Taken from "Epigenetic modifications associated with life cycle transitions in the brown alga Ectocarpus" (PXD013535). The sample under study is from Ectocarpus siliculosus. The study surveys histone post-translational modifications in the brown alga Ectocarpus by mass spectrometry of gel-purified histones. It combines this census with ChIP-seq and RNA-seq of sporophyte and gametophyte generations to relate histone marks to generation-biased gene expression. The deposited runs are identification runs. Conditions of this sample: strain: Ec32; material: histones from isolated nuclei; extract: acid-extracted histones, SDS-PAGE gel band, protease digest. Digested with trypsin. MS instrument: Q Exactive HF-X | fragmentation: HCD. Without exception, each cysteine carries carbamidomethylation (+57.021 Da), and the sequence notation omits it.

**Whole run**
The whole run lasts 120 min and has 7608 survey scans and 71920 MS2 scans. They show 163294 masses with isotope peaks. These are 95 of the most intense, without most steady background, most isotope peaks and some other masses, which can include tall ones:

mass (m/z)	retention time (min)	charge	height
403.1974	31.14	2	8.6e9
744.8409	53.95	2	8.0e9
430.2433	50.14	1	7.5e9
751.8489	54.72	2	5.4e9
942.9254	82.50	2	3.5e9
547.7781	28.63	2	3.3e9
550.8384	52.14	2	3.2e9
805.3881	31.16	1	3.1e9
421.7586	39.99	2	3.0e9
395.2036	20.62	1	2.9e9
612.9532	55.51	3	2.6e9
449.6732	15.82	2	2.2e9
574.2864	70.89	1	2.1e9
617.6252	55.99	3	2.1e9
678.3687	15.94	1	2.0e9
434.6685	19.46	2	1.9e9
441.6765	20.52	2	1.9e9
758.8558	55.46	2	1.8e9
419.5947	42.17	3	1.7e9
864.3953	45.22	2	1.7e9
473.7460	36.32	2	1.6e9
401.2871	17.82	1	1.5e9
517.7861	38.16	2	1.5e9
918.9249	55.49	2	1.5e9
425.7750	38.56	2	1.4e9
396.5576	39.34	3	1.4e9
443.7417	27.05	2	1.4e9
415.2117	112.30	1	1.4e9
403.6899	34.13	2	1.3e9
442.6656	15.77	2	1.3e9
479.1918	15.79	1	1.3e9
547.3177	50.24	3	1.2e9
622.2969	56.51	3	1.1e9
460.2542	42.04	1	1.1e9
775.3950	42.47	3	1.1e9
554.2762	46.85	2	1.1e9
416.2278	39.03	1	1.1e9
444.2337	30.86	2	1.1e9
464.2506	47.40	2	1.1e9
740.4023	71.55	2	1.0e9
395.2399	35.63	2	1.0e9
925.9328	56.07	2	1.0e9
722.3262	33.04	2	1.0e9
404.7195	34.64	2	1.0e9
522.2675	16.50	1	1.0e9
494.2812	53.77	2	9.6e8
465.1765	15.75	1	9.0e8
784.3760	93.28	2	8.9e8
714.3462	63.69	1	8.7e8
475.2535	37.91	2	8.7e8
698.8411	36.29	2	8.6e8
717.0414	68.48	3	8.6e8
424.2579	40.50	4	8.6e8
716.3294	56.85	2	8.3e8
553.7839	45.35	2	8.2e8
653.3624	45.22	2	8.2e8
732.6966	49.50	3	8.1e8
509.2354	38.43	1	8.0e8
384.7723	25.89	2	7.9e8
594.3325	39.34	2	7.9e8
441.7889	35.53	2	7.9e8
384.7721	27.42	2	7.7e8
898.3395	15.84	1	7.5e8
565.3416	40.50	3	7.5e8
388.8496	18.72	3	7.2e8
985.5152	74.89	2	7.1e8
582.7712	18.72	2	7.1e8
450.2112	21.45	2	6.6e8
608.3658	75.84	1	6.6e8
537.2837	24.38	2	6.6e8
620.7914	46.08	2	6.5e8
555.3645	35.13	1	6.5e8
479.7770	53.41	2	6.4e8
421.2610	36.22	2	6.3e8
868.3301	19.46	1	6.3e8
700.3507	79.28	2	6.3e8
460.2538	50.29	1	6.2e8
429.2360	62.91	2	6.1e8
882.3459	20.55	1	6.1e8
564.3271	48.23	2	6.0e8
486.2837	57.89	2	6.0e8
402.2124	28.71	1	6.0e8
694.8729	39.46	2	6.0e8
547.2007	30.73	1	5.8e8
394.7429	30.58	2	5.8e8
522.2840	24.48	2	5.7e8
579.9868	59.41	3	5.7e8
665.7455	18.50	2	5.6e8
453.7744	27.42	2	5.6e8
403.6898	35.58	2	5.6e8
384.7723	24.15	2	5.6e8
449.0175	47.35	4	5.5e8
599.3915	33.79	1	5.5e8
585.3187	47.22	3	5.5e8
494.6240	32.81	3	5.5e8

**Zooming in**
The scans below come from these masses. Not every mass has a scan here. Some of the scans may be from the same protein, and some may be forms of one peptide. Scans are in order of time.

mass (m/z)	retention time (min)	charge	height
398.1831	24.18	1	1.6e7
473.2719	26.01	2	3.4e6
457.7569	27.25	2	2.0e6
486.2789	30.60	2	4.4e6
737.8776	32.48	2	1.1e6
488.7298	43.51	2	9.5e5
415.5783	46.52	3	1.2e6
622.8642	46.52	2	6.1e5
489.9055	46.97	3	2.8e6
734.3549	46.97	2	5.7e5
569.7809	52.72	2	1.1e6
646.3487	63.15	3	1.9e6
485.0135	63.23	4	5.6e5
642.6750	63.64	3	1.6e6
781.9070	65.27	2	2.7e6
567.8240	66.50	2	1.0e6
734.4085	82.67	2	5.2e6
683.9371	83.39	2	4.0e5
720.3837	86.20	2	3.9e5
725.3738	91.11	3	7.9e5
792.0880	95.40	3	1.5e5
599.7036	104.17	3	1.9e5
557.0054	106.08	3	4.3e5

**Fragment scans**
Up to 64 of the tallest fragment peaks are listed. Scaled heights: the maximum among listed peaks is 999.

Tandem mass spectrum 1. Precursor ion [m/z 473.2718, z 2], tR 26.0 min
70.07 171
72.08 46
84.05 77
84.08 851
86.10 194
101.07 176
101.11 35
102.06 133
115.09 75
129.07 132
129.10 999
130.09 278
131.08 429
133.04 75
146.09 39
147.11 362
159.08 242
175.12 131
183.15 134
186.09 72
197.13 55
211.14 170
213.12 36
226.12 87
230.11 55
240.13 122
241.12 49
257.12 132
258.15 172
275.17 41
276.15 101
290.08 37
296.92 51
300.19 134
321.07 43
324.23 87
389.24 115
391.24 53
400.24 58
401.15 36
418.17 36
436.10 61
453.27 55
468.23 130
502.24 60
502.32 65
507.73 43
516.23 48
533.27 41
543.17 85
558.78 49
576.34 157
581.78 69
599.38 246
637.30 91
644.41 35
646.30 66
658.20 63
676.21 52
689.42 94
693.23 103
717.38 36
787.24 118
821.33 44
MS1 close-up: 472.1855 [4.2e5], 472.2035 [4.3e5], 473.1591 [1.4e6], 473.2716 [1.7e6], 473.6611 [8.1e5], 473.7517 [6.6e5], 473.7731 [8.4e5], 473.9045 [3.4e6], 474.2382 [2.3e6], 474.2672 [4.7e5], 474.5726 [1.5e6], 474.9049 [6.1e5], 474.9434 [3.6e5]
What it could be: {"AGQISTLQK": "moderate, 75%"}
Peaks accounted for:
70.07 171 ?
72.08 46 ?
84.05 77 imm. Q-NH3
84.08 851 imm. K-NH3
86.10 194 imm. L/I
101.07 176 a2
101.11 35 imm. K
102.06 133 ?
115.09 75 ?
129.07 132 b2
129.10 999 y1-H2O
130.09 278 y1-NH3
131.08 429 ?
133.04 75 ?
146.09 39 ?
147.11 362 y1
159.08 242 ?
175.12 131 ?
183.15 134 ?
186.09 72 ?
197.13 55 ?
211.14 170 ?
213.12 36 ?
226.12 87 ?
230.11 55 ?
240.13 122 ?
241.12 49 ?
257.12 132 b3
258.15 172 y2-NH3
275.17 41 y2
276.15 101 ?
290.08 37 ?
296.92 51 ?
300.19 134 ?
321.07 43 ?
324.23 87 ?
389.24 115 ?
391.24 53 ?
400.24 58 y7-H2O^2
401.15 36 ?
418.17 36 ?
436.10 61 ?
453.27 55 ?
468.23 130 ?
502.24 60 ?
502.32 65 ?
507.73 43 ?
516.23 48 ?
533.27 41 ?
543.17 85 ?
558.78 49 ?
576.34 157 y5
581.78 69 ?
599.38 246 ?
637.30 91 ?
644.41 35 ?
646.30 66 ?
658.20 63 ?
676.21 52 ?
689.42 94 y6
693.23 103 ?
717.38 36 ?
787.24 118 ?
821.33 44 ?

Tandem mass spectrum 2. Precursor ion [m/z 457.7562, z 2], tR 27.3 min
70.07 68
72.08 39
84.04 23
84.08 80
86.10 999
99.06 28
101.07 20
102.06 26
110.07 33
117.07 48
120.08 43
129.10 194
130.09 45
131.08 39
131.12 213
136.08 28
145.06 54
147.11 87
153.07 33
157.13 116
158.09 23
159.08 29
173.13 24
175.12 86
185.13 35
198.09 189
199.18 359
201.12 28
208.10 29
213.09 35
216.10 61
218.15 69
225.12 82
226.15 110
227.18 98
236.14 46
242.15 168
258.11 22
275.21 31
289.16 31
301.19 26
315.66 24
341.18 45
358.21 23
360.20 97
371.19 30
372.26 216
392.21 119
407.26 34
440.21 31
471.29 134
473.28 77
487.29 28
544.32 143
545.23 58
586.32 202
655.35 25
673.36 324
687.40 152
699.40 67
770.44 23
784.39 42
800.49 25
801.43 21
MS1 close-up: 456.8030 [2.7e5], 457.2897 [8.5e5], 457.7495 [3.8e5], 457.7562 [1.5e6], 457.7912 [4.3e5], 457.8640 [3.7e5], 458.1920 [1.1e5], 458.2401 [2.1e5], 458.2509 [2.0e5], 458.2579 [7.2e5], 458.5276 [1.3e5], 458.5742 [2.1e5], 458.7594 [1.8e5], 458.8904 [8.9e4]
What it could be: {"LQEALANR": "very strong, 99%"}
Peaks accounted for:
70.07 68 ?
72.08 39 ?
84.04 23 imm. E-H2O
84.08 80 ?
86.10 999 imm. L/I
99.06 28 ?
101.07 20 imm. Q
102.06 26 imm. E
110.07 33 ?
117.07 48 ?
120.08 43 ?
129.10 194 ?
130.09 45 ?
131.08 39 ?
131.12 213 ?
136.08 28 ?
145.06 54 ?
147.11 87 ?
153.07 33 ?
157.13 116 ?
158.09 23 y1-NH3
159.08 29 ?
173.13 24 ?
175.12 86 y1
185.13 35 ?
198.09 189 ?
199.18 359 ?
201.12 28 ?
208.10 29 ?
213.09 35 ?
216.10 61 ?
218.15 69 ?
225.12 82 b2-NH3
226.15 110 ?
227.18 98 ?
236.14 46 ?
242.15 168 b2
258.11 22 ?
275.21 31 ?
289.16 31 y2
301.19 26 ?
315.66 24 ?
341.18 45 ?
358.21 23 ?
360.20 97 y3
371.19 30 b3
372.26 216 ?
392.21 119 y7-H2O^2
407.26 34 ?
440.21 31 ?
471.29 134 ?
473.28 77 y4
487.29 28 ?
544.32 143 y5
545.23 58 ?
586.32 202 ?
655.35 25 y6-H2O
673.36 324 y6
687.40 152 ?
699.40 67 ?
770.44 23 ?
784.39 42 y7-NH3
800.49 25 ?
801.43 21 y7
Another precursor seems to contribute: LLTVDPKK, 2+, precursor 457.29. Ions: 147.11 y1, 227.18 b2, 275.21 y2, 372.26 y3, 487.29 y4, 687.40 y6, 800.49 y7

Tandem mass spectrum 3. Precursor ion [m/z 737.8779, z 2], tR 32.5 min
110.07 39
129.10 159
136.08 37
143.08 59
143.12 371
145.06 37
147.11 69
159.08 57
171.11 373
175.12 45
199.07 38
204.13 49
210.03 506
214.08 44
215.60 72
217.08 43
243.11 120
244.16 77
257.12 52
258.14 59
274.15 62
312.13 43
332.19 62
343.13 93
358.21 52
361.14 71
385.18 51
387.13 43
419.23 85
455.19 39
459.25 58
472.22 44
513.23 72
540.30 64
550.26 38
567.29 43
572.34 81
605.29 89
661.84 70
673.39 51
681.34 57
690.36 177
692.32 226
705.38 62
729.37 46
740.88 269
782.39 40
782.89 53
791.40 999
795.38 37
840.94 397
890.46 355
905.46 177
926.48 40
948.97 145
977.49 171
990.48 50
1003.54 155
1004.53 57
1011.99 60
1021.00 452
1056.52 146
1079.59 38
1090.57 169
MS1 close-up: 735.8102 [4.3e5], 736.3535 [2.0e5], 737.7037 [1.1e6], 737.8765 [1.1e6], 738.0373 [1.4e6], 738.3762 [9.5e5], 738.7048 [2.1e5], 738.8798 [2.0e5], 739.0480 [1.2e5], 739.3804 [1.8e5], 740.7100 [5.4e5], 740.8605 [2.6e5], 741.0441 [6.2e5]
What it could be: {"AANQSIVVSGESGAGK": "very strong, 99%"}
Peaks accounted for:
110.07 39 ?
129.10 159 y1-H2O
136.08 37 ?
143.08 59 b2
143.12 371 ?
145.06 37 ?
147.11 69 y1
159.08 57 ?
171.11 373 ?
175.12 45 ?
199.07 38 ?
204.13 49 y2
210.03 506 ?
214.08 44 ?
215.60 72 ?
217.08 43 ?
243.11 120 ?
244.16 77 ?
257.12 52 b3
258.14 59 y3-NH3
274.15 62 ?
312.13 43 ?
332.19 62 y4
343.13 93 ?
358.21 52 ?
361.14 71 int SGES
385.18 51 b4
387.13 43 ?
419.23 85 y5
455.19 39 b5-NH3
459.25 58 ?
472.22 44 b5
513.23 72 ?
540.30 64 ?
550.26 38 ?
567.29 43 b6-H2O
572.34 81 ?
605.29 89 y7
661.84 70 ?
673.39 51 ?
681.34 57 ?
690.36 177 ?
692.32 226 y8
705.38 62 ?
729.37 46 parent-NH3^2
740.88 269 ?
782.39 40 ?
782.89 53 ?
791.40 999 ?
795.38 37 ?
840.94 397 ?
890.46 355 y10
905.46 177 ?
926.48 40 ?
948.97 145 ?
977.49 171 ?
990.48 50 ?
1003.54 155 y11
1004.53 57 ?
1011.99 60 ?
1021.00 452 ?
1056.52 146 b11
1079.59 38 ?
1090.57 169 y12

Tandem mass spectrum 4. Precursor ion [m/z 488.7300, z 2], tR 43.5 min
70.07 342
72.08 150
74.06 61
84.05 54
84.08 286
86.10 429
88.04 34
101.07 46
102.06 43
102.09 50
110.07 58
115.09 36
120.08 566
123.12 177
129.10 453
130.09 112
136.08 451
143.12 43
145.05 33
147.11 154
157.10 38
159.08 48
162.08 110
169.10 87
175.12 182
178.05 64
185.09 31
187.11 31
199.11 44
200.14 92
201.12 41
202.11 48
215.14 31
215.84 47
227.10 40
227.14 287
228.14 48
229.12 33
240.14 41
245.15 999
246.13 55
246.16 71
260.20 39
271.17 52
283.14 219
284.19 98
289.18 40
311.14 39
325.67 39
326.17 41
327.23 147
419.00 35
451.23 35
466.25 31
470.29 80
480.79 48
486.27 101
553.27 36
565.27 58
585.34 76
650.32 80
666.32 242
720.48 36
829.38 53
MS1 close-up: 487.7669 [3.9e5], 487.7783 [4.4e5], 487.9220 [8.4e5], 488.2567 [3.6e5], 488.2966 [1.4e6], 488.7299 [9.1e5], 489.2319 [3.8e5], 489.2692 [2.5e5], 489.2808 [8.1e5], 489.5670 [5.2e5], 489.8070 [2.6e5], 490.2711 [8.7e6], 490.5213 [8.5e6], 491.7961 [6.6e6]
What it could be: {"FYTNFER": "very strong, 99%"}
Peaks accounted for:
70.07 342 ?
72.08 150 ?
74.06 61 imm. T
84.05 54 imm. E-H2O
84.08 286 ?
86.10 429 ?
88.04 34 ?
101.07 46 ?
102.06 43 imm. E
102.09 50 ?
110.07 58 ?
115.09 36 ?
120.08 566 imm. F
123.12 177 ?
129.10 453 ?
130.09 112 ?
136.08 451 imm. Y
143.12 43 ?
145.05 33 ?
147.11 154 ?
157.10 38 ?
159.08 48 ?
162.08 110 ?
169.10 87 ?
175.12 182 y1
178.05 64 ?
185.09 31 ?
187.11 31 ?
199.11 44 ?
200.14 92 ?
201.12 41 ?
202.11 48 ?
215.14 31 ?
215.84 47 ?
227.10 40 ?
227.14 287 ?
228.14 48 ?
229.12 33 ?
240.14 41 ?
245.15 999 ?
246.13 55 ?
246.16 71 ?
260.20 39 ?
271.17 52 ?
283.14 219 y4^2
284.19 98 ?
289.18 40 ?
311.14 39 b2
325.67 39 ?
326.17 41 ?
327.23 147 ?
419.00 35 ?
451.23 35 y3
466.25 31 ?
470.29 80 ?
480.79 48 ?
486.27 101 ?
553.27 36 ?
565.27 58 y4
585.34 76 ?
650.32 80 ?
666.32 242 y5
720.48 36 ?
829.38 53 y6

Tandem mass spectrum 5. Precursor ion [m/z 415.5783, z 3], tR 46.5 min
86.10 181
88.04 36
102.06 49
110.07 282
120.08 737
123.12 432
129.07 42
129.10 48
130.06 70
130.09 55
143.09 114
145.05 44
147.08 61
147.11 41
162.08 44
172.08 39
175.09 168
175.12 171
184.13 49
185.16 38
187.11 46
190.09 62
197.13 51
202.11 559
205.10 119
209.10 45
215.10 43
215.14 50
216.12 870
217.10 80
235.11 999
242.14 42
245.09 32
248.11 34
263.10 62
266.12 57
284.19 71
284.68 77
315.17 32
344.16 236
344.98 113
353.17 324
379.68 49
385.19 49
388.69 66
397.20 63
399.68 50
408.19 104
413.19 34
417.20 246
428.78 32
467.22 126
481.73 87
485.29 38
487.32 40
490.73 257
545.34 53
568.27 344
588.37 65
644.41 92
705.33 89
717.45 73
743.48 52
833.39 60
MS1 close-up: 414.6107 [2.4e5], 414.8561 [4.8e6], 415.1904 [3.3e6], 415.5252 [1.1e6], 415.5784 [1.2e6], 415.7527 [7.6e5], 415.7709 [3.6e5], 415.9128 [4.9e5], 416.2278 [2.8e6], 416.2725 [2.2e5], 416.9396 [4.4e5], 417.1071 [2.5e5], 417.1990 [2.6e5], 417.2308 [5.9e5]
What it could be: {"SSDVLVVELRK": "strong, 90%"}
Peaks accounted for:
86.10 181 imm. L/I
88.04 36 imm. D
102.06 49 imm. E
110.07 282 ?
120.08 737 ?
123.12 432 ?
129.07 42 ?
129.10 48 y1-H2O
130.06 70 ?
130.09 55 y1-NH3
143.09 114 ?
145.05 44 ?
147.08 61 a2
147.11 41 y1
162.08 44 ?
172.08 39 ?
175.09 168 ?
175.12 171 ?
184.13 49 ?
185.16 38 ?
187.11 46 ?
190.09 62 ?
197.13 51 ?
202.11 559 ?
205.10 119 ?
209.10 45 ?
215.10 43 ?
215.14 50 ?
216.12 870 ?
217.10 80 ?
235.11 999 ?
242.14 42 ?
245.09 32 ?
248.11 34 ?
263.10 62 ?
266.12 57 ?
284.19 71 ?
284.68 77 ?
315.17 32 ?
344.16 236 ?
344.98 113 ?
353.17 324 ?
379.68 49 ?
385.19 49 ?
388.69 66 ?
397.20 63 ?
399.68 50 ?
408.19 104 ?
413.19 34 ?
417.20 246 ?
428.78 32 y7^2
467.22 126 ?
481.73 87 ?
485.29 38 ?
487.32 40 ?
490.73 257 ?
545.34 53 y4
568.27 344 ?
588.37 65 ?
644.41 92 y5
705.33 89 ?
717.45 73 ?
743.48 52 y6
833.39 60 ?
Another precursor seems to contribute: DFFGAHTYER, 3+, precursor 414.86. Ions: 175.12 y1, 263.10 b2, 467.22 y3, 568.27 y4, 705.33 y5, 833.39 y7

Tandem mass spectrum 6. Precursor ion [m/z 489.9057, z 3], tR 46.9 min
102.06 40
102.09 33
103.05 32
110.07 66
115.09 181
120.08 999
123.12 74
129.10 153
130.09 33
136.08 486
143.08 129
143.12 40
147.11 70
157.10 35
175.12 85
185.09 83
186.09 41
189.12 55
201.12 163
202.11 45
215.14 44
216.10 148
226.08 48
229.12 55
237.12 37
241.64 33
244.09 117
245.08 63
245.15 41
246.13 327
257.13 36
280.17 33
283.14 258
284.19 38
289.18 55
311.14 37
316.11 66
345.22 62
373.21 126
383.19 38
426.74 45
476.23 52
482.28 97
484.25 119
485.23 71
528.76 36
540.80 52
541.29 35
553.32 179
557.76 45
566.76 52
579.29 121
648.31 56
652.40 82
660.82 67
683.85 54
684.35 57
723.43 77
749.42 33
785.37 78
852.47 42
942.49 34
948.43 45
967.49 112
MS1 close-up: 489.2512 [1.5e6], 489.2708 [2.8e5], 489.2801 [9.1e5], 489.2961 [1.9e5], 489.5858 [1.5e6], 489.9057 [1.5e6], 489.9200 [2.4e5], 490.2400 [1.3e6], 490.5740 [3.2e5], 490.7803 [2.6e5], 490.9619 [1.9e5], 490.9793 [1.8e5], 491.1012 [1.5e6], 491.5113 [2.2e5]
Relative to scan 4, the neutral mass is about 491.25 Da heavier. Recurring here: that scan's b2. Moved by the same mass, divided by the ion's charge: that scan's y3 to 942.49 (y8 here), y4^2 to 528.76 (y9^2 here).
What it could be: {"FYTNFERHPSLG": "very strong, 99%"}
Peaks accounted for:
102.06 40 imm. E
102.09 33 ?
103.05 32 ?
110.07 66 imm. H
115.09 181 ?
120.08 999 imm. F
123.12 74 ?
129.10 153 ?
130.09 33 ?
136.08 486 imm. Y
143.08 129 ?
143.12 40 ?
147.11 70 ?
157.10 35 ?
175.12 85 ?
185.09 83 ?
186.09 41 ?
189.12 55 y2
201.12 163 ?
202.11 45 ?
215.14 44 ?
216.10 148 ?
226.08 48 ?
229.12 55 ?
237.12 37 ?
241.64 33 ?
244.09 117 ?
245.08 63 ?
245.15 41 ?
246.13 327 ?
257.13 36 ?
280.17 33 ?
283.14 258 a2
284.19 38 ?
289.18 55 ?
311.14 37 b2
316.11 66 ?
345.22 62 ?
373.21 126 y4
383.19 38 ?
426.74 45 ?
476.23 52 ?
482.28 97 ?
484.25 119 ?
485.23 71 ?
528.76 36 y9^2
540.80 52 ?
541.29 35 ?
553.32 179 ?
557.76 45 ?
566.76 52 ?
579.29 121 y10^2
648.31 56 ?
652.40 82 ?
660.82 67 y11^2
683.85 54 ?
684.35 57 ?
723.43 77 ?
749.42 33 ?
785.37 78 ?
852.47 42 ?
942.49 34 y8
948.43 45 ?
967.49 112 ?

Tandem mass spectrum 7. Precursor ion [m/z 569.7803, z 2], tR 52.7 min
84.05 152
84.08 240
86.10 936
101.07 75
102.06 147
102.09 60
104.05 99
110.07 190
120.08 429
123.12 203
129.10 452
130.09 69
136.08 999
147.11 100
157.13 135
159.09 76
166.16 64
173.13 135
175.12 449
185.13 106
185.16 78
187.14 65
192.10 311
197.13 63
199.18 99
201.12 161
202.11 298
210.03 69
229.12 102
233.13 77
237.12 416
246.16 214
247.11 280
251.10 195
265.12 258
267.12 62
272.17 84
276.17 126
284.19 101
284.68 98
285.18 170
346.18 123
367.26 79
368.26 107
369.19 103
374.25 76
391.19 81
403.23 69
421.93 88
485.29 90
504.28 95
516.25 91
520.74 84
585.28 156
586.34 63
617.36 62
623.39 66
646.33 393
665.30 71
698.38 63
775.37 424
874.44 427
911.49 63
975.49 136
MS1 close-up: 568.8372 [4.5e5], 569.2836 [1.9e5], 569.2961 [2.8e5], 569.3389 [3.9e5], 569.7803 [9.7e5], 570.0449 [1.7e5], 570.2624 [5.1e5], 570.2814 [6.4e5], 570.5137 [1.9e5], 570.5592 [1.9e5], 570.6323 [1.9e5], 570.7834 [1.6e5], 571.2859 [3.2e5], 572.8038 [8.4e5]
What it could be: {"YTVEGWVER": "very strong, 99%"}
Peaks accounted for:
84.05 152 imm. E-H2O
84.08 240 ?
86.10 936 ?
101.07 75 ?
102.06 147 imm. E
102.09 60 ?
104.05 99 ?
110.07 190 ?
120.08 429 ?
123.12 203 ?
129.10 452 ?
130.09 69 ?
136.08 999 imm. Y
147.11 100 ?
157.13 135 ?
159.09 76 imm. W
166.16 64 ?
173.13 135 ?
175.12 449 y1
185.13 106 ?
185.16 78 ?
187.14 65 ?
192.10 311 ?
197.13 63 ?
199.18 99 ?
201.12 161 ?
202.11 298 ?
210.03 69 ?
229.12 102 ?
233.13 77 ?
237.12 416 a2
246.16 214 ?
247.11 280 b2-H2O
251.10 195 ?
265.12 258 b2
267.12 62 ?
272.17 84 ?
276.17 126 ?
284.19 101 ?
284.68 98 ?
285.18 170 ?
346.18 123 b3-H2O
367.26 79 ?
368.26 107 ?
369.19 103 ?
374.25 76 ?
391.19 81 ?
403.23 69 y3
421.93 88 ?
485.29 90 ?
504.28 95 ?
516.25 91 ?
520.74 84 ?
585.28 156 ?
586.34 63 ?
617.36 62 ?
623.39 66 ?
646.33 393 y5
665.30 71 ?
698.38 63 ?
775.37 424 y6
874.44 427 y7
911.49 63 ?
975.49 136 y8

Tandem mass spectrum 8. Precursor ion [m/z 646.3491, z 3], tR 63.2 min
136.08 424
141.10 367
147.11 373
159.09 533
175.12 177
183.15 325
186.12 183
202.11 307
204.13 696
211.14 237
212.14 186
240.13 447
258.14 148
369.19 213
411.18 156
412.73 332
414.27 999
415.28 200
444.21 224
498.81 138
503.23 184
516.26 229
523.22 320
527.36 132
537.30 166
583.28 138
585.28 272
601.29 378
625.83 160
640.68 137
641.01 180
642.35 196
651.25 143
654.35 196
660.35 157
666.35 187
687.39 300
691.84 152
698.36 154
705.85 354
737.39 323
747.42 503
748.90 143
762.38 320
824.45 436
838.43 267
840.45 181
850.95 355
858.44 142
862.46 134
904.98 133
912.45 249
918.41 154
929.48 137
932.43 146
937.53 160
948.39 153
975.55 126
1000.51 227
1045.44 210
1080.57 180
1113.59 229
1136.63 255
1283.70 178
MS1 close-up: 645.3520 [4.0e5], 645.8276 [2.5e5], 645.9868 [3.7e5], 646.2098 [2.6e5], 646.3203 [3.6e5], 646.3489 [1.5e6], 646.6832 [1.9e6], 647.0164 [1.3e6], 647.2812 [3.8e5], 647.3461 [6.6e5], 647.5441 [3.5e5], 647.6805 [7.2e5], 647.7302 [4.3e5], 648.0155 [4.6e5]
What it could be: {"KEGEPLFGAALHCIPLGK": "very strong, 99%"}
Peaks accounted for:
136.08 424 ?
141.10 367 ?
147.11 373 y1
159.09 533 ?
175.12 177 ?
183.15 325 int PL-CO
186.12 183 y2-H2O
202.11 307 ?
204.13 696 y2
211.14 237 int PL
212.14 186 ?
240.13 447 b2-H2O
258.14 148 b2
369.19 213 ?
411.18 156 int LHC
412.73 332 y7^2
414.27 999 y4
415.28 200 ?
444.21 224 b4
498.81 138 ?
503.23 184 ?
516.26 229 ?
523.22 320 ?
527.36 132 y5
537.30 166 ?
583.28 138 ?
585.28 272 ?
601.29 378 ?
625.83 160 b12^2
640.68 137 parent-NH3^3
641.01 180 parent-NH3^3+i
642.35 196 y12^2
651.25 143 ?
654.35 196 b6
660.35 157 ?
666.35 187 ?
687.39 300 y6
691.84 152 ?
698.36 154 ?
705.85 354 b13^2
737.39 323 ?
747.42 503 y14^2
748.90 143 ?
762.38 320 b14^2
824.45 436 y7
838.43 267 ?
840.45 181 y16^2
850.95 355 ?
858.44 142 b8
862.46 134 ?
904.98 133 y17^2
912.45 249 b9-NH3
918.41 154 ?
929.48 137 b9
932.43 146 ?
937.53 160 y8
948.39 153 ?
975.55 126 ?
1000.51 227 b10
1045.44 210 ?
1080.57 180 ?
1113.59 229 b11
1136.63 255 y11
1283.70 178 y12

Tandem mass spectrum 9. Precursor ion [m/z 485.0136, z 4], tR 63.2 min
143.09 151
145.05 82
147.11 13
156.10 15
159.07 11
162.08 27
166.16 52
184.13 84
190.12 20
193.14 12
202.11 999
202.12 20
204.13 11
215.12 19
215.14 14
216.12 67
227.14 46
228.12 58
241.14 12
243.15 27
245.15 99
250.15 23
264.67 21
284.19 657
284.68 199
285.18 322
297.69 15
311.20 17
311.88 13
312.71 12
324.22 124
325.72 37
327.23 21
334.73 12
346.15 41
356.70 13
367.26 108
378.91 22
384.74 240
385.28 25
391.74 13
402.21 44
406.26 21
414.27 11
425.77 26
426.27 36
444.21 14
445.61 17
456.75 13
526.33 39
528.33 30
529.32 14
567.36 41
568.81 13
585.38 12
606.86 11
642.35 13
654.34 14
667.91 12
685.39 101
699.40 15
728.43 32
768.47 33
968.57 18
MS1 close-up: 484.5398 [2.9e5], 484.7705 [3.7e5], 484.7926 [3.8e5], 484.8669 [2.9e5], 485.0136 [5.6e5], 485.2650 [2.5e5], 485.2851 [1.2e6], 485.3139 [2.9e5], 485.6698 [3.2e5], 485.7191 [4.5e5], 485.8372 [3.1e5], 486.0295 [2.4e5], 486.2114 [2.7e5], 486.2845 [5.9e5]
Same neutral mass as scan 8, at another charge and at about the same time. Recurring here: that scan's b4, b6, y1, y2, y4 and y12^2.
What it could be: {"KEGEPLFGAALHCIPLGK": "strong, 90%"}
Peaks accounted for:
143.09 151 ?
145.05 82 ?
147.11 13 y1
156.10 15 ?
159.07 11 ?
162.08 27 ?
166.16 52 ?
184.13 84 ?
190.12 20 ?
193.14 12 ?
202.11 999 ?
202.12 20 ?
204.13 11 y2
215.12 19 ?
215.14 14 ?
216.12 67 ?
227.14 46 ?
228.12 58 ?
241.14 12 ?
243.15 27 ?
245.15 99 ?
250.15 23 ?
264.67 21 ?
284.19 657 ?
284.68 199 ?
285.18 322 ?
297.69 15 ?
311.20 17 ?
311.88 13 ?
312.71 12 ?
324.22 124 ?
325.72 37 ?
327.23 21 ?
334.73 12 ?
346.15 41 ?
356.70 13 ?
367.26 108 ?
378.91 22 ?
384.74 240 ?
385.28 25 ?
391.74 13 ?
402.21 44 ?
406.26 21 ?
414.27 11 y4
425.77 26 ?
426.27 36 ?
444.21 14 b4
445.61 17 ?
456.75 13 ?
526.33 39 ?
528.33 30 ?
529.32 14 ?
567.36 41 ?
568.81 13 y11^2
585.38 12 ?
606.86 11 ?
642.35 13 y12^2
654.34 14 b6
667.91 12 ?
685.39 101 ?
699.40 15 ?
728.43 32 ?
768.47 33 ?
968.57 18 ?

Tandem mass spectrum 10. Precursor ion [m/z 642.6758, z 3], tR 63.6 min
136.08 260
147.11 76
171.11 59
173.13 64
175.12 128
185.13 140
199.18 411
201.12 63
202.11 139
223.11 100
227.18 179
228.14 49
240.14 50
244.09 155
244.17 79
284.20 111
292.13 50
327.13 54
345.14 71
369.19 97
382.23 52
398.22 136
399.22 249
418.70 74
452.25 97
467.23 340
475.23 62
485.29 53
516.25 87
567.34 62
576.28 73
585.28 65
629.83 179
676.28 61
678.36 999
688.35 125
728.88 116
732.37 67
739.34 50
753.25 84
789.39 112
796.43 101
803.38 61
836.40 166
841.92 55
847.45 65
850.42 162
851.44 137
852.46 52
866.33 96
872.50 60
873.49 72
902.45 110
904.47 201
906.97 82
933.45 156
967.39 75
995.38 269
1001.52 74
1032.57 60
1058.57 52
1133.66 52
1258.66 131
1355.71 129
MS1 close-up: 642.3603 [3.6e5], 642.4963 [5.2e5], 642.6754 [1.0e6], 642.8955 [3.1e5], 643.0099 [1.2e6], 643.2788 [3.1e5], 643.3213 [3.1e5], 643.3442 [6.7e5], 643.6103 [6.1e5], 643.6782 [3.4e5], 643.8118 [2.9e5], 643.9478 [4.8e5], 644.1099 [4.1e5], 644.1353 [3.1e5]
What it could be: {"ILNETPPEKGPWIFER": "very strong, 99%"}
Peaks accounted for:
136.08 260 ?
147.11 76 ?
171.11 59 ?
173.13 64 ?
175.12 128 y1
185.13 140 ?
199.18 411 a2
201.12 63 ?
202.11 139 ?
223.11 100 ?
227.18 179 b2
228.14 49 ?
240.14 50 ?
244.09 155 ?
244.17 79 ?
284.20 111 ?
292.13 50 ?
327.13 54 int NET-H2O
345.14 71 int NET
369.19 97 ?
382.23 52 ?
398.22 136 ?
399.22 249 ?
418.70 74 ?
452.25 97 b4-H2O
467.23 340 ?
475.23 62 ?
485.29 53 ?
516.25 87 ?
567.34 62 ?
576.28 73 int WIFE
585.28 65 ?
629.83 179 y10^2
676.28 61 ?
678.36 999 y11^2
688.35 125 ?
728.88 116 y12^2
732.37 67 ?
739.34 50 ?
753.25 84 ?
789.39 112 ?
796.43 101 ?
803.38 61 ?
836.40 166 ?
841.92 55 y14-NH3^2
847.45 65 y6
850.42 162 y14^2
851.44 137 ?
852.46 52 ?
866.33 96 ?
872.50 60 ?
873.49 72 ?
902.45 110 ?
904.47 201 y7
906.97 82 y15^2
933.45 156 ?
967.39 75 ?
995.38 269 ?
1001.52 74 ?
1032.57 60 y8
1058.57 52 ?
1133.66 52 ?
1258.66 131 y10
1355.71 129 y11

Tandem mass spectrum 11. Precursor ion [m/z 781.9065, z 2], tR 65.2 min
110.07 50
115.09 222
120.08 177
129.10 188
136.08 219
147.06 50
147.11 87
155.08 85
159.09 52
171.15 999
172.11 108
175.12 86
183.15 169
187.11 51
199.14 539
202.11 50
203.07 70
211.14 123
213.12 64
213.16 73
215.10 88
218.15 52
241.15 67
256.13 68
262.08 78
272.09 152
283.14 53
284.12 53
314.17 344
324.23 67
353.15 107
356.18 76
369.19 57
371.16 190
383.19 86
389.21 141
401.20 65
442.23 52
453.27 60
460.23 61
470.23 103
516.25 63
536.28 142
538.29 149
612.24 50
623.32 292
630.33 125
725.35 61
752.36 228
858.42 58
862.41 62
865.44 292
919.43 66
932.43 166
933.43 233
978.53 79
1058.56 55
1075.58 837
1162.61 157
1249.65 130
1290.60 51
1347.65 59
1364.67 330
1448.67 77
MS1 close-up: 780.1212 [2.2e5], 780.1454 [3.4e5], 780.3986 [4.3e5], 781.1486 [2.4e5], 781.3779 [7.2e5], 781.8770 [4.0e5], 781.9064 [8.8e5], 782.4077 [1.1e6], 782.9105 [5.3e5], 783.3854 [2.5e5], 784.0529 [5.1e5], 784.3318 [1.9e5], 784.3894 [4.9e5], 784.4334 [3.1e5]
What it could be: {"VVDSSPILESFGNAK": "very strong, 99%"}
Peaks accounted for:
110.07 50 ?
115.09 222 ?
120.08 177 imm. F
129.10 188 y1-H2O
136.08 219 ?
147.06 50 ?
147.11 87 y1
155.08 85 ?
159.09 52 ?
171.15 999 a2
172.11 108 ?
175.12 86 ?
183.15 169 int PI-CO
187.11 51 int VD-CO
199.14 539 b2
202.11 50 ?
203.07 70 int DS
211.14 123 int PI
213.12 64 ?
213.16 73 ?
215.10 88 int VD
218.15 52 y2
241.15 67 ?
256.13 68 ?
262.08 78 ?
272.09 152 ?
283.14 53 ?
284.12 53 ?
314.17 344 b3
324.23 67 int PIL
353.15 107 ?
356.18 76 ?
369.19 57 ?
371.16 190 ?
383.19 86 b4-H2O
389.21 141 y4
401.20 65 b4
442.23 52 ?
453.27 60 int PILE
460.23 61 ?
470.23 103 b5-H2O
516.25 63 ?
536.28 142 y5
538.29 149 y10^2
612.24 50 ?
623.32 292 y6
630.33 125 ?
725.35 61 ?
752.36 228 y7
858.42 58 ?
862.41 62 ?
865.44 292 y8
919.43 66 ?
932.43 166 ?
933.43 233 ?
978.53 79 y9
1058.56 55 ?
1075.58 837 y10
1162.61 157 y11
1249.65 130 y12
1290.60 51 ?
1347.65 59 y13-NH3
1364.67 330 y13
1448.67 77 ?

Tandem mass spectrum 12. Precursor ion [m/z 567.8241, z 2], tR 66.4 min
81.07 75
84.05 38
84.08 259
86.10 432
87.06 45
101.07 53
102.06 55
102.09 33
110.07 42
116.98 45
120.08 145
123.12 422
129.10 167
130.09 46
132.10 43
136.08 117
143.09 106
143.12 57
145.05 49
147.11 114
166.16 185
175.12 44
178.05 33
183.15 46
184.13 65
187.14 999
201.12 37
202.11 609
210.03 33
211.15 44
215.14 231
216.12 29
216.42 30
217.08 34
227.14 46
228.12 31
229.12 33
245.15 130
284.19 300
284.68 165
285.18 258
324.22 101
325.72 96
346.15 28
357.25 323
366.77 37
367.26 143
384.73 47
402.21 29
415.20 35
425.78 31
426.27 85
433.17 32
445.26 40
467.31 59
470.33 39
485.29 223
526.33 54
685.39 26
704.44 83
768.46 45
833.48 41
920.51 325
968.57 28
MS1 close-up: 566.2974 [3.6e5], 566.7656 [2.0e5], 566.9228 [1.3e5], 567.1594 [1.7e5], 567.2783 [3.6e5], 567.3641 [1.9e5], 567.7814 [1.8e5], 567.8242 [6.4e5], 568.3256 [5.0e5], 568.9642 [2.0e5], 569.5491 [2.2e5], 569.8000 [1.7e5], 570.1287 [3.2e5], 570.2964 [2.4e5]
What it could be: {"TLSESFLPIK": "very strong, 99%"}
Peaks accounted for:
81.07 75 ?
84.05 38 imm. E-H2O
84.08 259 imm. K-NH3
86.10 432 imm. L/I
87.06 45 ?
101.07 53 ?
102.06 55 imm. E
102.09 33 ?
110.07 42 ?
116.98 45 ?
120.08 145 imm. F
123.12 422 ?
129.10 167 y1-H2O
130.09 46 y1-NH3
132.10 43 ?
136.08 117 ?
143.09 106 ?
143.12 57 ?
145.05 49 ?
147.11 114 y1
166.16 185 ?
175.12 44 ?
178.05 33 ?
183.15 46 ?
184.13 65 ?
187.14 999 a2
201.12 37 ?
202.11 609 ?
210.03 33 ?
211.15 44 ?
215.14 231 b2
216.12 29 ?
216.42 30 ?
217.08 34 ?
227.14 46 ?
228.12 31 ?
229.12 33 ?
245.15 130 ?
284.19 300 ?
284.68 165 ?
285.18 258 ?
324.22 101 ?
325.72 96 ?
346.15 28 ?
357.25 323 y3
366.77 37 ?
367.26 143 ?
384.73 47 ?
402.21 29 ?
415.20 35 ?
425.78 31 ?
426.27 85 ?
433.17 32 ?
445.26 40 ?
467.31 59 ?
470.33 39 y4
485.29 223 ?
526.33 54 ?
685.39 26 ?
704.44 83 y6
768.46 45 ?
833.48 41 y7
920.51 325 y8
968.57 28 ?

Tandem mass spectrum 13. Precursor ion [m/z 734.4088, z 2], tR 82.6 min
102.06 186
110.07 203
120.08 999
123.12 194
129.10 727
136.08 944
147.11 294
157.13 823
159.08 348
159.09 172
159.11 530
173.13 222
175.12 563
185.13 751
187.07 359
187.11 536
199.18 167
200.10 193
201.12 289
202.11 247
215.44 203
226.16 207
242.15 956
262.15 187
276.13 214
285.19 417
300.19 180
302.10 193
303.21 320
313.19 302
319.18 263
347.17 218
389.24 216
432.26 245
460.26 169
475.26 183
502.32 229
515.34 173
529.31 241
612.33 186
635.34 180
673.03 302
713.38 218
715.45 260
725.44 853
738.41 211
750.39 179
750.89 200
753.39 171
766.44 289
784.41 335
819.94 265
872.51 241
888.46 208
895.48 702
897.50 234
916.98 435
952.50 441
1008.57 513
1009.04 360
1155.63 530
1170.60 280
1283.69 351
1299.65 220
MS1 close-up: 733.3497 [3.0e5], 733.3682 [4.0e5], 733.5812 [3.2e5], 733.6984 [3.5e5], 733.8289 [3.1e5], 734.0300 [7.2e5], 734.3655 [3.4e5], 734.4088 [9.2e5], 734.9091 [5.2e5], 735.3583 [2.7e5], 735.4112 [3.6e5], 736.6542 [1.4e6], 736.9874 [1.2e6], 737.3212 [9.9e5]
What it could be: {"LAGAFIETYLLEK": "very strong, 99%"}
Peaks accounted for:
102.06 186 imm. E
110.07 203 ?
120.08 999 imm. F
123.12 194 ?
129.10 727 y1-H2O
136.08 944 imm. Y
147.11 294 y1
157.13 823 a2
159.08 348 ?
159.09 172 ?
159.11 530 ?
173.13 222 ?
175.12 563 ?
185.13 751 b2
187.07 359 ?
187.11 536 ?
199.18 167 ?
200.10 193 int AGA
201.12 289 ?
202.11 247 ?
215.44 203 ?
226.16 207 ?
242.15 956 b3
262.15 187 ?
276.13 214 ?
285.19 417 a4
300.19 180 ?
302.10 193 ?
303.21 320 ?
313.19 302 b4
319.18 263 ?
347.17 218 int AGAF
389.24 216 y3
432.26 245 a5
460.26 169 b5
475.26 183 ?
502.32 229 y4
515.34 173 ?
529.31 241 ?
612.33 186 ?
635.34 180 ?
673.03 302 ?
713.38 218 ?
715.45 260 ?
725.44 853 ?
738.41 211 ?
750.39 179 ?
750.89 200 ?
753.39 171 ?
766.44 289 y6
784.41 335 ?
819.94 265 ?
872.51 241 ?
888.46 208 ?
895.48 702 y7
897.50 234 ?
916.98 435 ?
952.50 441 ?
1008.57 513 y8
1009.04 360 ?
1155.63 530 y9
1170.60 280 ?
1283.69 351 y11
1299.65 220 ?

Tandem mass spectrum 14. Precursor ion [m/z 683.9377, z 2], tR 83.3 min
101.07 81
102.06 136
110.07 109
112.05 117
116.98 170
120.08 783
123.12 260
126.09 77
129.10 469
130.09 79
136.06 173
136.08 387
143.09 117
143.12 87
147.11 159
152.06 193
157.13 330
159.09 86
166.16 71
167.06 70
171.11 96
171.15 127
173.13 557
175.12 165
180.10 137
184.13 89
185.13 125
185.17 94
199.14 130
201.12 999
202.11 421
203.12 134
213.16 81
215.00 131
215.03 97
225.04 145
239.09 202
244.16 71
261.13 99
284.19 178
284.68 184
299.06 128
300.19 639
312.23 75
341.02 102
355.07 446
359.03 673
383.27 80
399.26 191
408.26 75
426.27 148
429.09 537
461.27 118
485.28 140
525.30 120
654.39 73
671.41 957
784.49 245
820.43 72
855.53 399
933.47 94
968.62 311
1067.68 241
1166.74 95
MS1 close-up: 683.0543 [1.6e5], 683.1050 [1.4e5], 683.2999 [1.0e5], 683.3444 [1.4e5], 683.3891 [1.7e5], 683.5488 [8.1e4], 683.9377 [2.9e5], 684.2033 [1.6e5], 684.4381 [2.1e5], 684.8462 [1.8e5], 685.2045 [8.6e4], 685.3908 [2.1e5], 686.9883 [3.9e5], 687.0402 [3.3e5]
What it could be: {"TVVVLAIPLSNLK": "very strong, 99%"}
Peaks accounted for:
101.07 81 ?
102.06 136 ?
110.07 109 ?
112.05 117 ?
116.98 170 ?
120.08 783 ?
123.12 260 ?
126.09 77 ?
129.10 469 y1-H2O
130.09 79 y1-NH3
136.06 173 ?
136.08 387 ?
143.09 117 ?
143.12 87 ?
147.11 159 y1
152.06 193 ?
157.13 330 ?
159.09 86 ?
166.16 71 ?
167.06 70 ?
171.11 96 ?
171.15 127 ?
173.13 557 a2
175.12 165 ?
180.10 137 ?
184.13 89 ?
185.13 125 ?
185.17 94 ?
199.14 130 ?
201.12 999 b2
202.11 421 ?
203.12 134 ?
213.16 81 ?
215.00 131 ?
215.03 97 ?
225.04 145 ?
239.09 202 ?
244.16 71 ?
261.13 99 ?
284.19 178 ?
284.68 184 ?
299.06 128 ?
300.19 639 b3
312.23 75 int VVL
341.02 102 ?
355.07 446 ?
359.03 673 ?
383.27 80 int VVLA
399.26 191 b4
408.26 75 ?
426.27 148 ?
429.09 537 ?
461.27 118 y4
485.28 140 ?
525.30 120 int PLSNL
654.39 73 y6-NH3
671.41 957 y6
784.49 245 y7
820.43 72 ?
855.53 399 y8
933.47 94 ?
968.62 311 y9
1067.68 241 y10
1166.74 95 y11

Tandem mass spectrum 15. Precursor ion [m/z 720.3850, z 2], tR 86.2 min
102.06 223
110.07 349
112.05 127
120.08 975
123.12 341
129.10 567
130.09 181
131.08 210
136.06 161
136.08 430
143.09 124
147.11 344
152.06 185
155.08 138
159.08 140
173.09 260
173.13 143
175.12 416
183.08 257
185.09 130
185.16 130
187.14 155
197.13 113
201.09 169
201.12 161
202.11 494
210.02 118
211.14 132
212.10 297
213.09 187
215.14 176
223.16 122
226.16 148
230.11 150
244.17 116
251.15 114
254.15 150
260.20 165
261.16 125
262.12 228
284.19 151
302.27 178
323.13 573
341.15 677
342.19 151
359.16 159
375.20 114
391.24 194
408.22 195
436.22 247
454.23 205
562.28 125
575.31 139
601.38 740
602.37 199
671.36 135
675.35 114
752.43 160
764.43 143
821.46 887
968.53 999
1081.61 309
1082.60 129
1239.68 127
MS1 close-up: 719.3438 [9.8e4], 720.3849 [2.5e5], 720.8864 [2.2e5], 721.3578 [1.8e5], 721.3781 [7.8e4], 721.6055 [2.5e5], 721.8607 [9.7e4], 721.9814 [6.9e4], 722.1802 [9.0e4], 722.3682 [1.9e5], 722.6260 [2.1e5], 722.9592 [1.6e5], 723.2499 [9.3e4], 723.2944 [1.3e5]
What it could be: {"EAGTLFGYPLMLK": "very strong, 99%"}
Peaks accounted for:
102.06 223 a1
110.07 349 ?
112.05 127 ?
120.08 975 imm. F
123.12 341 ?
129.10 567 y1-H2O
130.09 181 y1-NH3
131.08 210 int GT-CO
136.06 161 ?
136.08 430 imm. Y
143.09 124 ?
147.11 344 y1
152.06 185 ?
155.08 138 ?
159.08 140 int GT
173.09 260 a2
173.13 143 ?
175.12 416 ?
183.08 257 b2-H2O
185.09 130 ?
185.16 130 ?
187.14 155 int TL-CO
197.13 113 int TL-H2O
201.09 169 b2
201.12 161 ?
202.11 494 ?
210.02 118 ?
211.14 132 int PL
212.10 297 ?
213.09 187 ?
215.14 176 int TL
223.16 122 ?
226.16 148 ?
230.11 150 a3
244.17 116 ?
251.15 114 ?
254.15 150 ?
260.20 165 y2
261.16 125 int LF
262.12 228 ?
284.19 151 ?
302.27 178 ?
323.13 573 ?
341.15 677 b4-H2O
342.19 151 int PLM
359.16 159 b4
375.20 114 ?
391.24 194 y3
408.22 195 ?
436.22 247 ?
454.23 205 b5-H2O
562.28 125 ?
575.31 139 ?
601.38 740 y5
602.37 199 ?
671.36 135 ?
675.35 114 ?
752.43 160 ?
764.43 143 y6
821.46 887 y7
968.53 999 y8
1081.61 309 y9
1082.60 129 ?
1239.68 127 y11

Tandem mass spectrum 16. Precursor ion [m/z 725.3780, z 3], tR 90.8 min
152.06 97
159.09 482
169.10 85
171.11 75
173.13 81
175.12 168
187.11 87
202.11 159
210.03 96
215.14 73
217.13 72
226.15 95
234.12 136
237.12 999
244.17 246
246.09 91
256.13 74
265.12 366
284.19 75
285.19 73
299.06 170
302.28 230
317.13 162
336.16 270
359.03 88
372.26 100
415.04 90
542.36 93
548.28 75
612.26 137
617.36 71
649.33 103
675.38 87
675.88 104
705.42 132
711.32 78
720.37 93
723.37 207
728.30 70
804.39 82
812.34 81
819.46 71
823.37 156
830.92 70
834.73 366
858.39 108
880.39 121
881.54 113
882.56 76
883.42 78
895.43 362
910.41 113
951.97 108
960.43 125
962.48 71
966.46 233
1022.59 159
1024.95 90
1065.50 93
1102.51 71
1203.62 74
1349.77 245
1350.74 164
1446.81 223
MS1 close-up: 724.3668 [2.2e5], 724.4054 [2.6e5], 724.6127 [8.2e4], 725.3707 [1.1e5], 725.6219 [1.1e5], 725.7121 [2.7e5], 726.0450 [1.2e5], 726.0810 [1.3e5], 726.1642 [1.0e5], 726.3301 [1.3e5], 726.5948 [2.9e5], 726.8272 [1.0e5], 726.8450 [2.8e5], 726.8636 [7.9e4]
What it could be: {"TYAMNFPPMVGFIYGLKPK": "very strong, 99%"}
Peaks accounted for:
152.06 97 ?
159.09 482 ?
169.10 85 ?
171.11 75 ?
173.13 81 ?
175.12 168 ?
187.11 87 ?
202.11 159 ?
210.03 96 ?
215.14 73 ?
217.13 72 ?
226.15 95 y2-H2O
234.12 136 ?
237.12 999 a2
244.17 246 y2
246.09 91 ?
256.13 74 ?
265.12 366 b2
284.19 75 ?
285.19 73 ?
299.06 170 ?
302.28 230 ?
317.13 162 int AMN
336.16 270 b3
359.03 88 ?
372.26 100 y3
415.04 90 ?
542.36 93 y5
548.28 75 ?
612.26 137 ?
617.36 71 ?
649.33 103 ?
675.38 87 y12^2
675.88 104 y12^2+i
705.42 132 y6
711.32 78 ?
720.37 93 ?
723.37 207 ?
728.30 70 b6
804.39 82 ?
812.34 81 ?
819.46 71 ?
823.37 156 ?
830.92 70 ?
834.73 366 ?
858.39 108 ?
880.39 121 ?
881.54 113 ?
882.56 76 ?
883.42 78 ?
895.43 362 ?
910.41 113 ?
951.97 108 ?
960.43 125 ?
962.48 71 ?
966.46 233 ?
1022.59 159 y9
1024.95 90 ?
1065.50 93 ?
1102.51 71 ?
1203.62 74 ?
1349.77 245 y12
1350.74 164 ?
1446.81 223 y13

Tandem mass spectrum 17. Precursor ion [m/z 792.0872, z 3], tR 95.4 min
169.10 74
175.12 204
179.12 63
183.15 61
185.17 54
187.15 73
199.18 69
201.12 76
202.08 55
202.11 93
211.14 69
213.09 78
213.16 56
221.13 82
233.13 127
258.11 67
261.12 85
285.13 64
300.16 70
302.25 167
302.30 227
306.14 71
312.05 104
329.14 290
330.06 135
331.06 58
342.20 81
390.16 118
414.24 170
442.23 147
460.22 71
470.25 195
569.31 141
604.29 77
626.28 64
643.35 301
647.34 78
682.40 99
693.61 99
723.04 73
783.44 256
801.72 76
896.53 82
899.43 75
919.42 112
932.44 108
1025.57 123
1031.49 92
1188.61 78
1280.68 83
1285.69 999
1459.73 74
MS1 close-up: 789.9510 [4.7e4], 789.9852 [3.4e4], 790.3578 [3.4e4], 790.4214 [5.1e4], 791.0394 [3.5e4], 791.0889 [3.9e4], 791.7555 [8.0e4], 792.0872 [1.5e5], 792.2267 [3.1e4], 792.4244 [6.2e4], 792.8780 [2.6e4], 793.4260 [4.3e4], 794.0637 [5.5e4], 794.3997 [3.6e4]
What it could be: {"AAADILETFGVPYELTIVSAHR selected as M+1": "very strong, 99%"}
Peaks accounted for:
169.10 74 ?
175.12 204 y1
179.12 63 ?
183.15 61 ?
185.17 54 int IV-CO
187.15 73 ?
199.18 69 ?
201.12 76 ?
202.08 55 ?
202.11 93 ?
211.14 69 ?
213.09 78 ?
213.16 56 int IV
221.13 82 ?
233.13 127 int PY-CO
258.11 67 ?
261.12 85 int PY
285.13 64 ?
300.16 70 int ADI
302.25 167 ?
302.30 227 ?
306.14 71 int TFG
312.05 104 ?
329.14 290 b4
330.06 135 ?
331.06 58 ?
342.20 81 int DIL
390.16 118 int PYE
414.24 170 a5
442.23 147 b5
460.22 71 ?
470.25 195 y4
569.31 141 y5
604.29 77 int PYELT
626.28 64 ?
643.35 301 y11^2
647.34 78 ?
682.40 99 y6
693.61 99 ?
723.04 73 ?
783.44 256 y7
801.72 76 ?
896.53 82 y8
899.43 75 ?
919.42 112 ?
932.44 108 ?
1025.57 123 y9
1031.49 92 ?
1188.61 78 y10
1280.68 83 ?
1285.69 999 y11
1459.73 74 b14-H2O

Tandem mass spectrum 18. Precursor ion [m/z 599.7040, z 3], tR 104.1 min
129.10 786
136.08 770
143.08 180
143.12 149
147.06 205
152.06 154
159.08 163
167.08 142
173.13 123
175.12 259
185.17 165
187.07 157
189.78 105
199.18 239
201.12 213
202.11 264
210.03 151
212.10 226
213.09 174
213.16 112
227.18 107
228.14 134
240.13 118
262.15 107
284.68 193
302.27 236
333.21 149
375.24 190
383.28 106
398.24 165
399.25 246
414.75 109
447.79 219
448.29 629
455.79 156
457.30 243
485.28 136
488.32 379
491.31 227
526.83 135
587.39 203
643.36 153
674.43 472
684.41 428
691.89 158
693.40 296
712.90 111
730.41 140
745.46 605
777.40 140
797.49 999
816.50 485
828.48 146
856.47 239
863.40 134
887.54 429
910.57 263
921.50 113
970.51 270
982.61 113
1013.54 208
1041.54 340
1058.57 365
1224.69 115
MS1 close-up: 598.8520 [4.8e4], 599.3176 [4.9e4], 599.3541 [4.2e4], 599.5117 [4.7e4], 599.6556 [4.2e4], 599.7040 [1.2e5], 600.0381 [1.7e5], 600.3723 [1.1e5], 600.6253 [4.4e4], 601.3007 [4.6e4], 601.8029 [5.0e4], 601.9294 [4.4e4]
What it could be: {"KGGLAVSALLAAASVLLSR": "very strong, 99%"}
Peaks accounted for:
129.10 786 ?
136.08 770 ?
143.08 180 ?
143.12 149 ?
147.06 205 ?
152.06 154 ?
159.08 163 ?
167.08 142 ?
173.13 123 ?
175.12 259 y1
185.17 165 ?
187.07 157 ?
189.78 105 ?
199.18 239 ?
201.12 213 ?
202.11 264 ?
210.03 151 ?
212.10 226 ?
213.09 174 ?
213.16 112 ?
227.18 107 ?
228.14 134 int GGL
240.13 118 ?
262.15 107 y2
284.68 193 ?
302.27 236 ?
333.21 149 ?
375.24 190 y3
383.28 106 ?
398.24 165 ?
399.25 246 b9^2
414.75 109 ?
447.79 219 ?
448.29 629 ?
455.79 156 b10^2
457.30 243 ?
485.28 136 ?
488.32 379 y4
491.31 227 b11^2
526.83 135 b12^2
587.39 203 y5
643.36 153 ?
674.43 472 y6
684.41 428 b8
691.89 158 ?
693.40 296 ?
712.90 111 ?
730.41 140 ?
745.46 605 y7
777.40 140 ?
797.49 999 b9
816.50 485 y8
828.48 146 ?
856.47 239 ?
863.40 134 ?
887.54 429 y9
910.57 263 b10
921.50 113 ?
970.51 270 ?
982.61 113 y10-H2O
1013.54 208 ?
1041.54 340 ?
1058.57 365 ?
1224.69 115 ?

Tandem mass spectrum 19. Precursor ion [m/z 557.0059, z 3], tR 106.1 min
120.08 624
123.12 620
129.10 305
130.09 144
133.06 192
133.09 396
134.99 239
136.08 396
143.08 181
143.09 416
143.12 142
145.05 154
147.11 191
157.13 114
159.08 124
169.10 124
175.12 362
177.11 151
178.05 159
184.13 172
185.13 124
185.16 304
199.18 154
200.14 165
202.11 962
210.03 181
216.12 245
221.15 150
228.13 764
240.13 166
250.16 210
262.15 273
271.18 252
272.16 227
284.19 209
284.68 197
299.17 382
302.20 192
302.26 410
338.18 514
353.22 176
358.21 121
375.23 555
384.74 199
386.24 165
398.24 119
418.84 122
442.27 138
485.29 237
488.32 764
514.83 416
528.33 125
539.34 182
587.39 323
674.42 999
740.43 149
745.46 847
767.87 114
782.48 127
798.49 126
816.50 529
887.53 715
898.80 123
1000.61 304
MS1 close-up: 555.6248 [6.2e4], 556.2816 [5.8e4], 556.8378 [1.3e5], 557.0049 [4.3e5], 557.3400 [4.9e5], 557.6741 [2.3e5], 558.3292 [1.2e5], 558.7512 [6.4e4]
Compared with scan 18, this peptide measures about 128.09 Da lighter. Shared peaks include scan 18's y2, y3, y4, y5, y6, y7, y8 and y9. Shifted by that mass: that scan's b10 to 782.48 (b9 here).
What it could be: {"GGLAVSALLAAASVLLSR": "very strong, 99%"}
Peaks accounted for:
120.08 624 ?
123.12 620 ?
129.10 305 ?
130.09 144 ?
133.06 192 ?
133.09 396 ?
134.99 239 ?
136.08 396 ?
143.08 181 ?
143.09 416 ?
143.12 142 ?
145.05 154 ?
147.11 191 ?
157.13 114 ?
159.08 124 ?
169.10 124 ?
175.12 362 y1
177.11 151 ?
178.05 159 ?
184.13 172 ?
185.13 124 ?
185.16 304 ?
199.18 154 ?
200.14 165 a3
202.11 962 ?
210.03 181 ?
216.12 245 ?
221.15 150 ?
228.13 764 b3
240.13 166 ?
250.16 210 ?
262.15 273 y2
271.18 252 a4
272.16 227 int SAL
284.19 209 ?
284.68 197 ?
299.17 382 b4
302.20 192 ?
302.26 410 ?
338.18 514 ?
353.22 176 ?
358.21 121 y3-NH3
375.23 555 y3
384.74 199 ?
386.24 165 ?
398.24 119 b5
418.84 122 ?
442.27 138 ?
485.29 237 ?
488.32 764 y4
514.83 416 ?
528.33 125 ?
539.34 182 ?
587.39 323 y5
674.42 999 y6
740.43 149 ?
745.46 847 y7
767.87 114 ?
782.48 127 b9
798.49 126 y8-H2O
816.50 529 y8
887.53 715 y9
898.80 123 ?
1000.61 304 ?

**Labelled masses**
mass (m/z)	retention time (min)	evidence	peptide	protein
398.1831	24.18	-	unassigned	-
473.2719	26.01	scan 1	AGQISTLQK (uncertain)	Uncharacterized protein (D7G4Q7), if the peptide is right
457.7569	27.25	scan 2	LQEALANR	Uncharacterized protein (D7G4Q7)
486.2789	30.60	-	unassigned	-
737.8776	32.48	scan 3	AANQSIVVSGESGAGK	Uncharacterized protein (D7G4Q7)
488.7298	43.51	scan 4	FYTNFER	Rieske (2Fe-2S) domain-containing protein (D7FIF7)
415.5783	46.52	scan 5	SSDVLVVELRK	Rieske (2Fe-2S) domain-containing protein (D7FIF7)
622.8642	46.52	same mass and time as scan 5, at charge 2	SSDVLVVELRK	Rieske (2Fe-2S) domain-containing protein (D7FIF7)
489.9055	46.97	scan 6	FYTNFERHPSLG	Rieske (2Fe-2S) domain-containing protein (D7FIF7)
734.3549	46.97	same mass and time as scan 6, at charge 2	FYTNFERHPSLG	Rieske (2Fe-2S) domain-containing protein (D7FIF7)
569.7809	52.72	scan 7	YTVEGWVER	a variant or close relative of Uncharacterized protein (D7G4Q7)
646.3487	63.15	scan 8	KEGEPLFGAALHCIPLGK	Rieske (2Fe-2S) domain-containing protein (D7FIF7)
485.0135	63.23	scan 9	KEGEPLFGAALHCIPLGK	Rieske (2Fe-2S) domain-containing protein (D7FIF7)
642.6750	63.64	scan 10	ILNETPPEKGPWIFER	Uncharacterized protein (D7G4Q7)
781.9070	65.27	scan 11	VVDSSPILESFGNAK	Uncharacterized protein (D7G4Q7)
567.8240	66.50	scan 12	TLSESFLPIK	Rieske (2Fe-2S) domain-containing protein (D7FIF7)
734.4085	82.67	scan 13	LAGAFIETYLLEK	Uncharacterized protein (D7G4Q7)
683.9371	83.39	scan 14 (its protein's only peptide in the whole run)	TVVVLAIPLSNLK	Uncharacterized protein (D8LK79) (rests on one peptide)
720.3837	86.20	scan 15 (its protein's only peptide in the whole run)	EAGTLFGYPLMLK	phosphoribosylaminoimidazole carboxylase (D7FI27) (rests on one peptide)
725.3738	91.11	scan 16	TYAMNFPPMVGFIYGLKPK	Rieske (2Fe-2S) domain-containing protein (D7FIF7)
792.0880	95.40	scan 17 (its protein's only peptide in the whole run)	AAADILETFGVPYELTIVSAHR selected as M+1	phosphoribosylaminoimidazole carboxylase (D7FI27) (rests on one peptide)
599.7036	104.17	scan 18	KGGLAVSALLAAASVLLSR	Rieske (2Fe-2S) domain-containing protein (D7FIF7)
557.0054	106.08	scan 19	GGLAVSALLAAASVLLSR	Rieske (2Fe-2S) domain-containing protein (D7FIF7)

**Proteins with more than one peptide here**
- Scans 2, 3, 7, 10, 11 and 13: 6 peptides of Uncharacterized protein (Esi_0058_0012, D7G4Q7) or of its close relatives. Scan 1 may belong here too.
- Scans 4, 5, 6, 8, 9, 12, 16, 18 and 19: 8 peptides of Rieske (2Fe-2S) domain-containing protein (Esi_0120_0020, D7FIF7). These scans cover residues 57-74, 83-101, 132-152, 216-234 and 278-289 of its 289 residues.
- Scans 15 and 17: 2 peptides of phosphoribosylaminoimidazole carboxylase (Esi_0117_0013, D7FI27). These scans cover residues 119-131 and 407-428 of its 442 residues.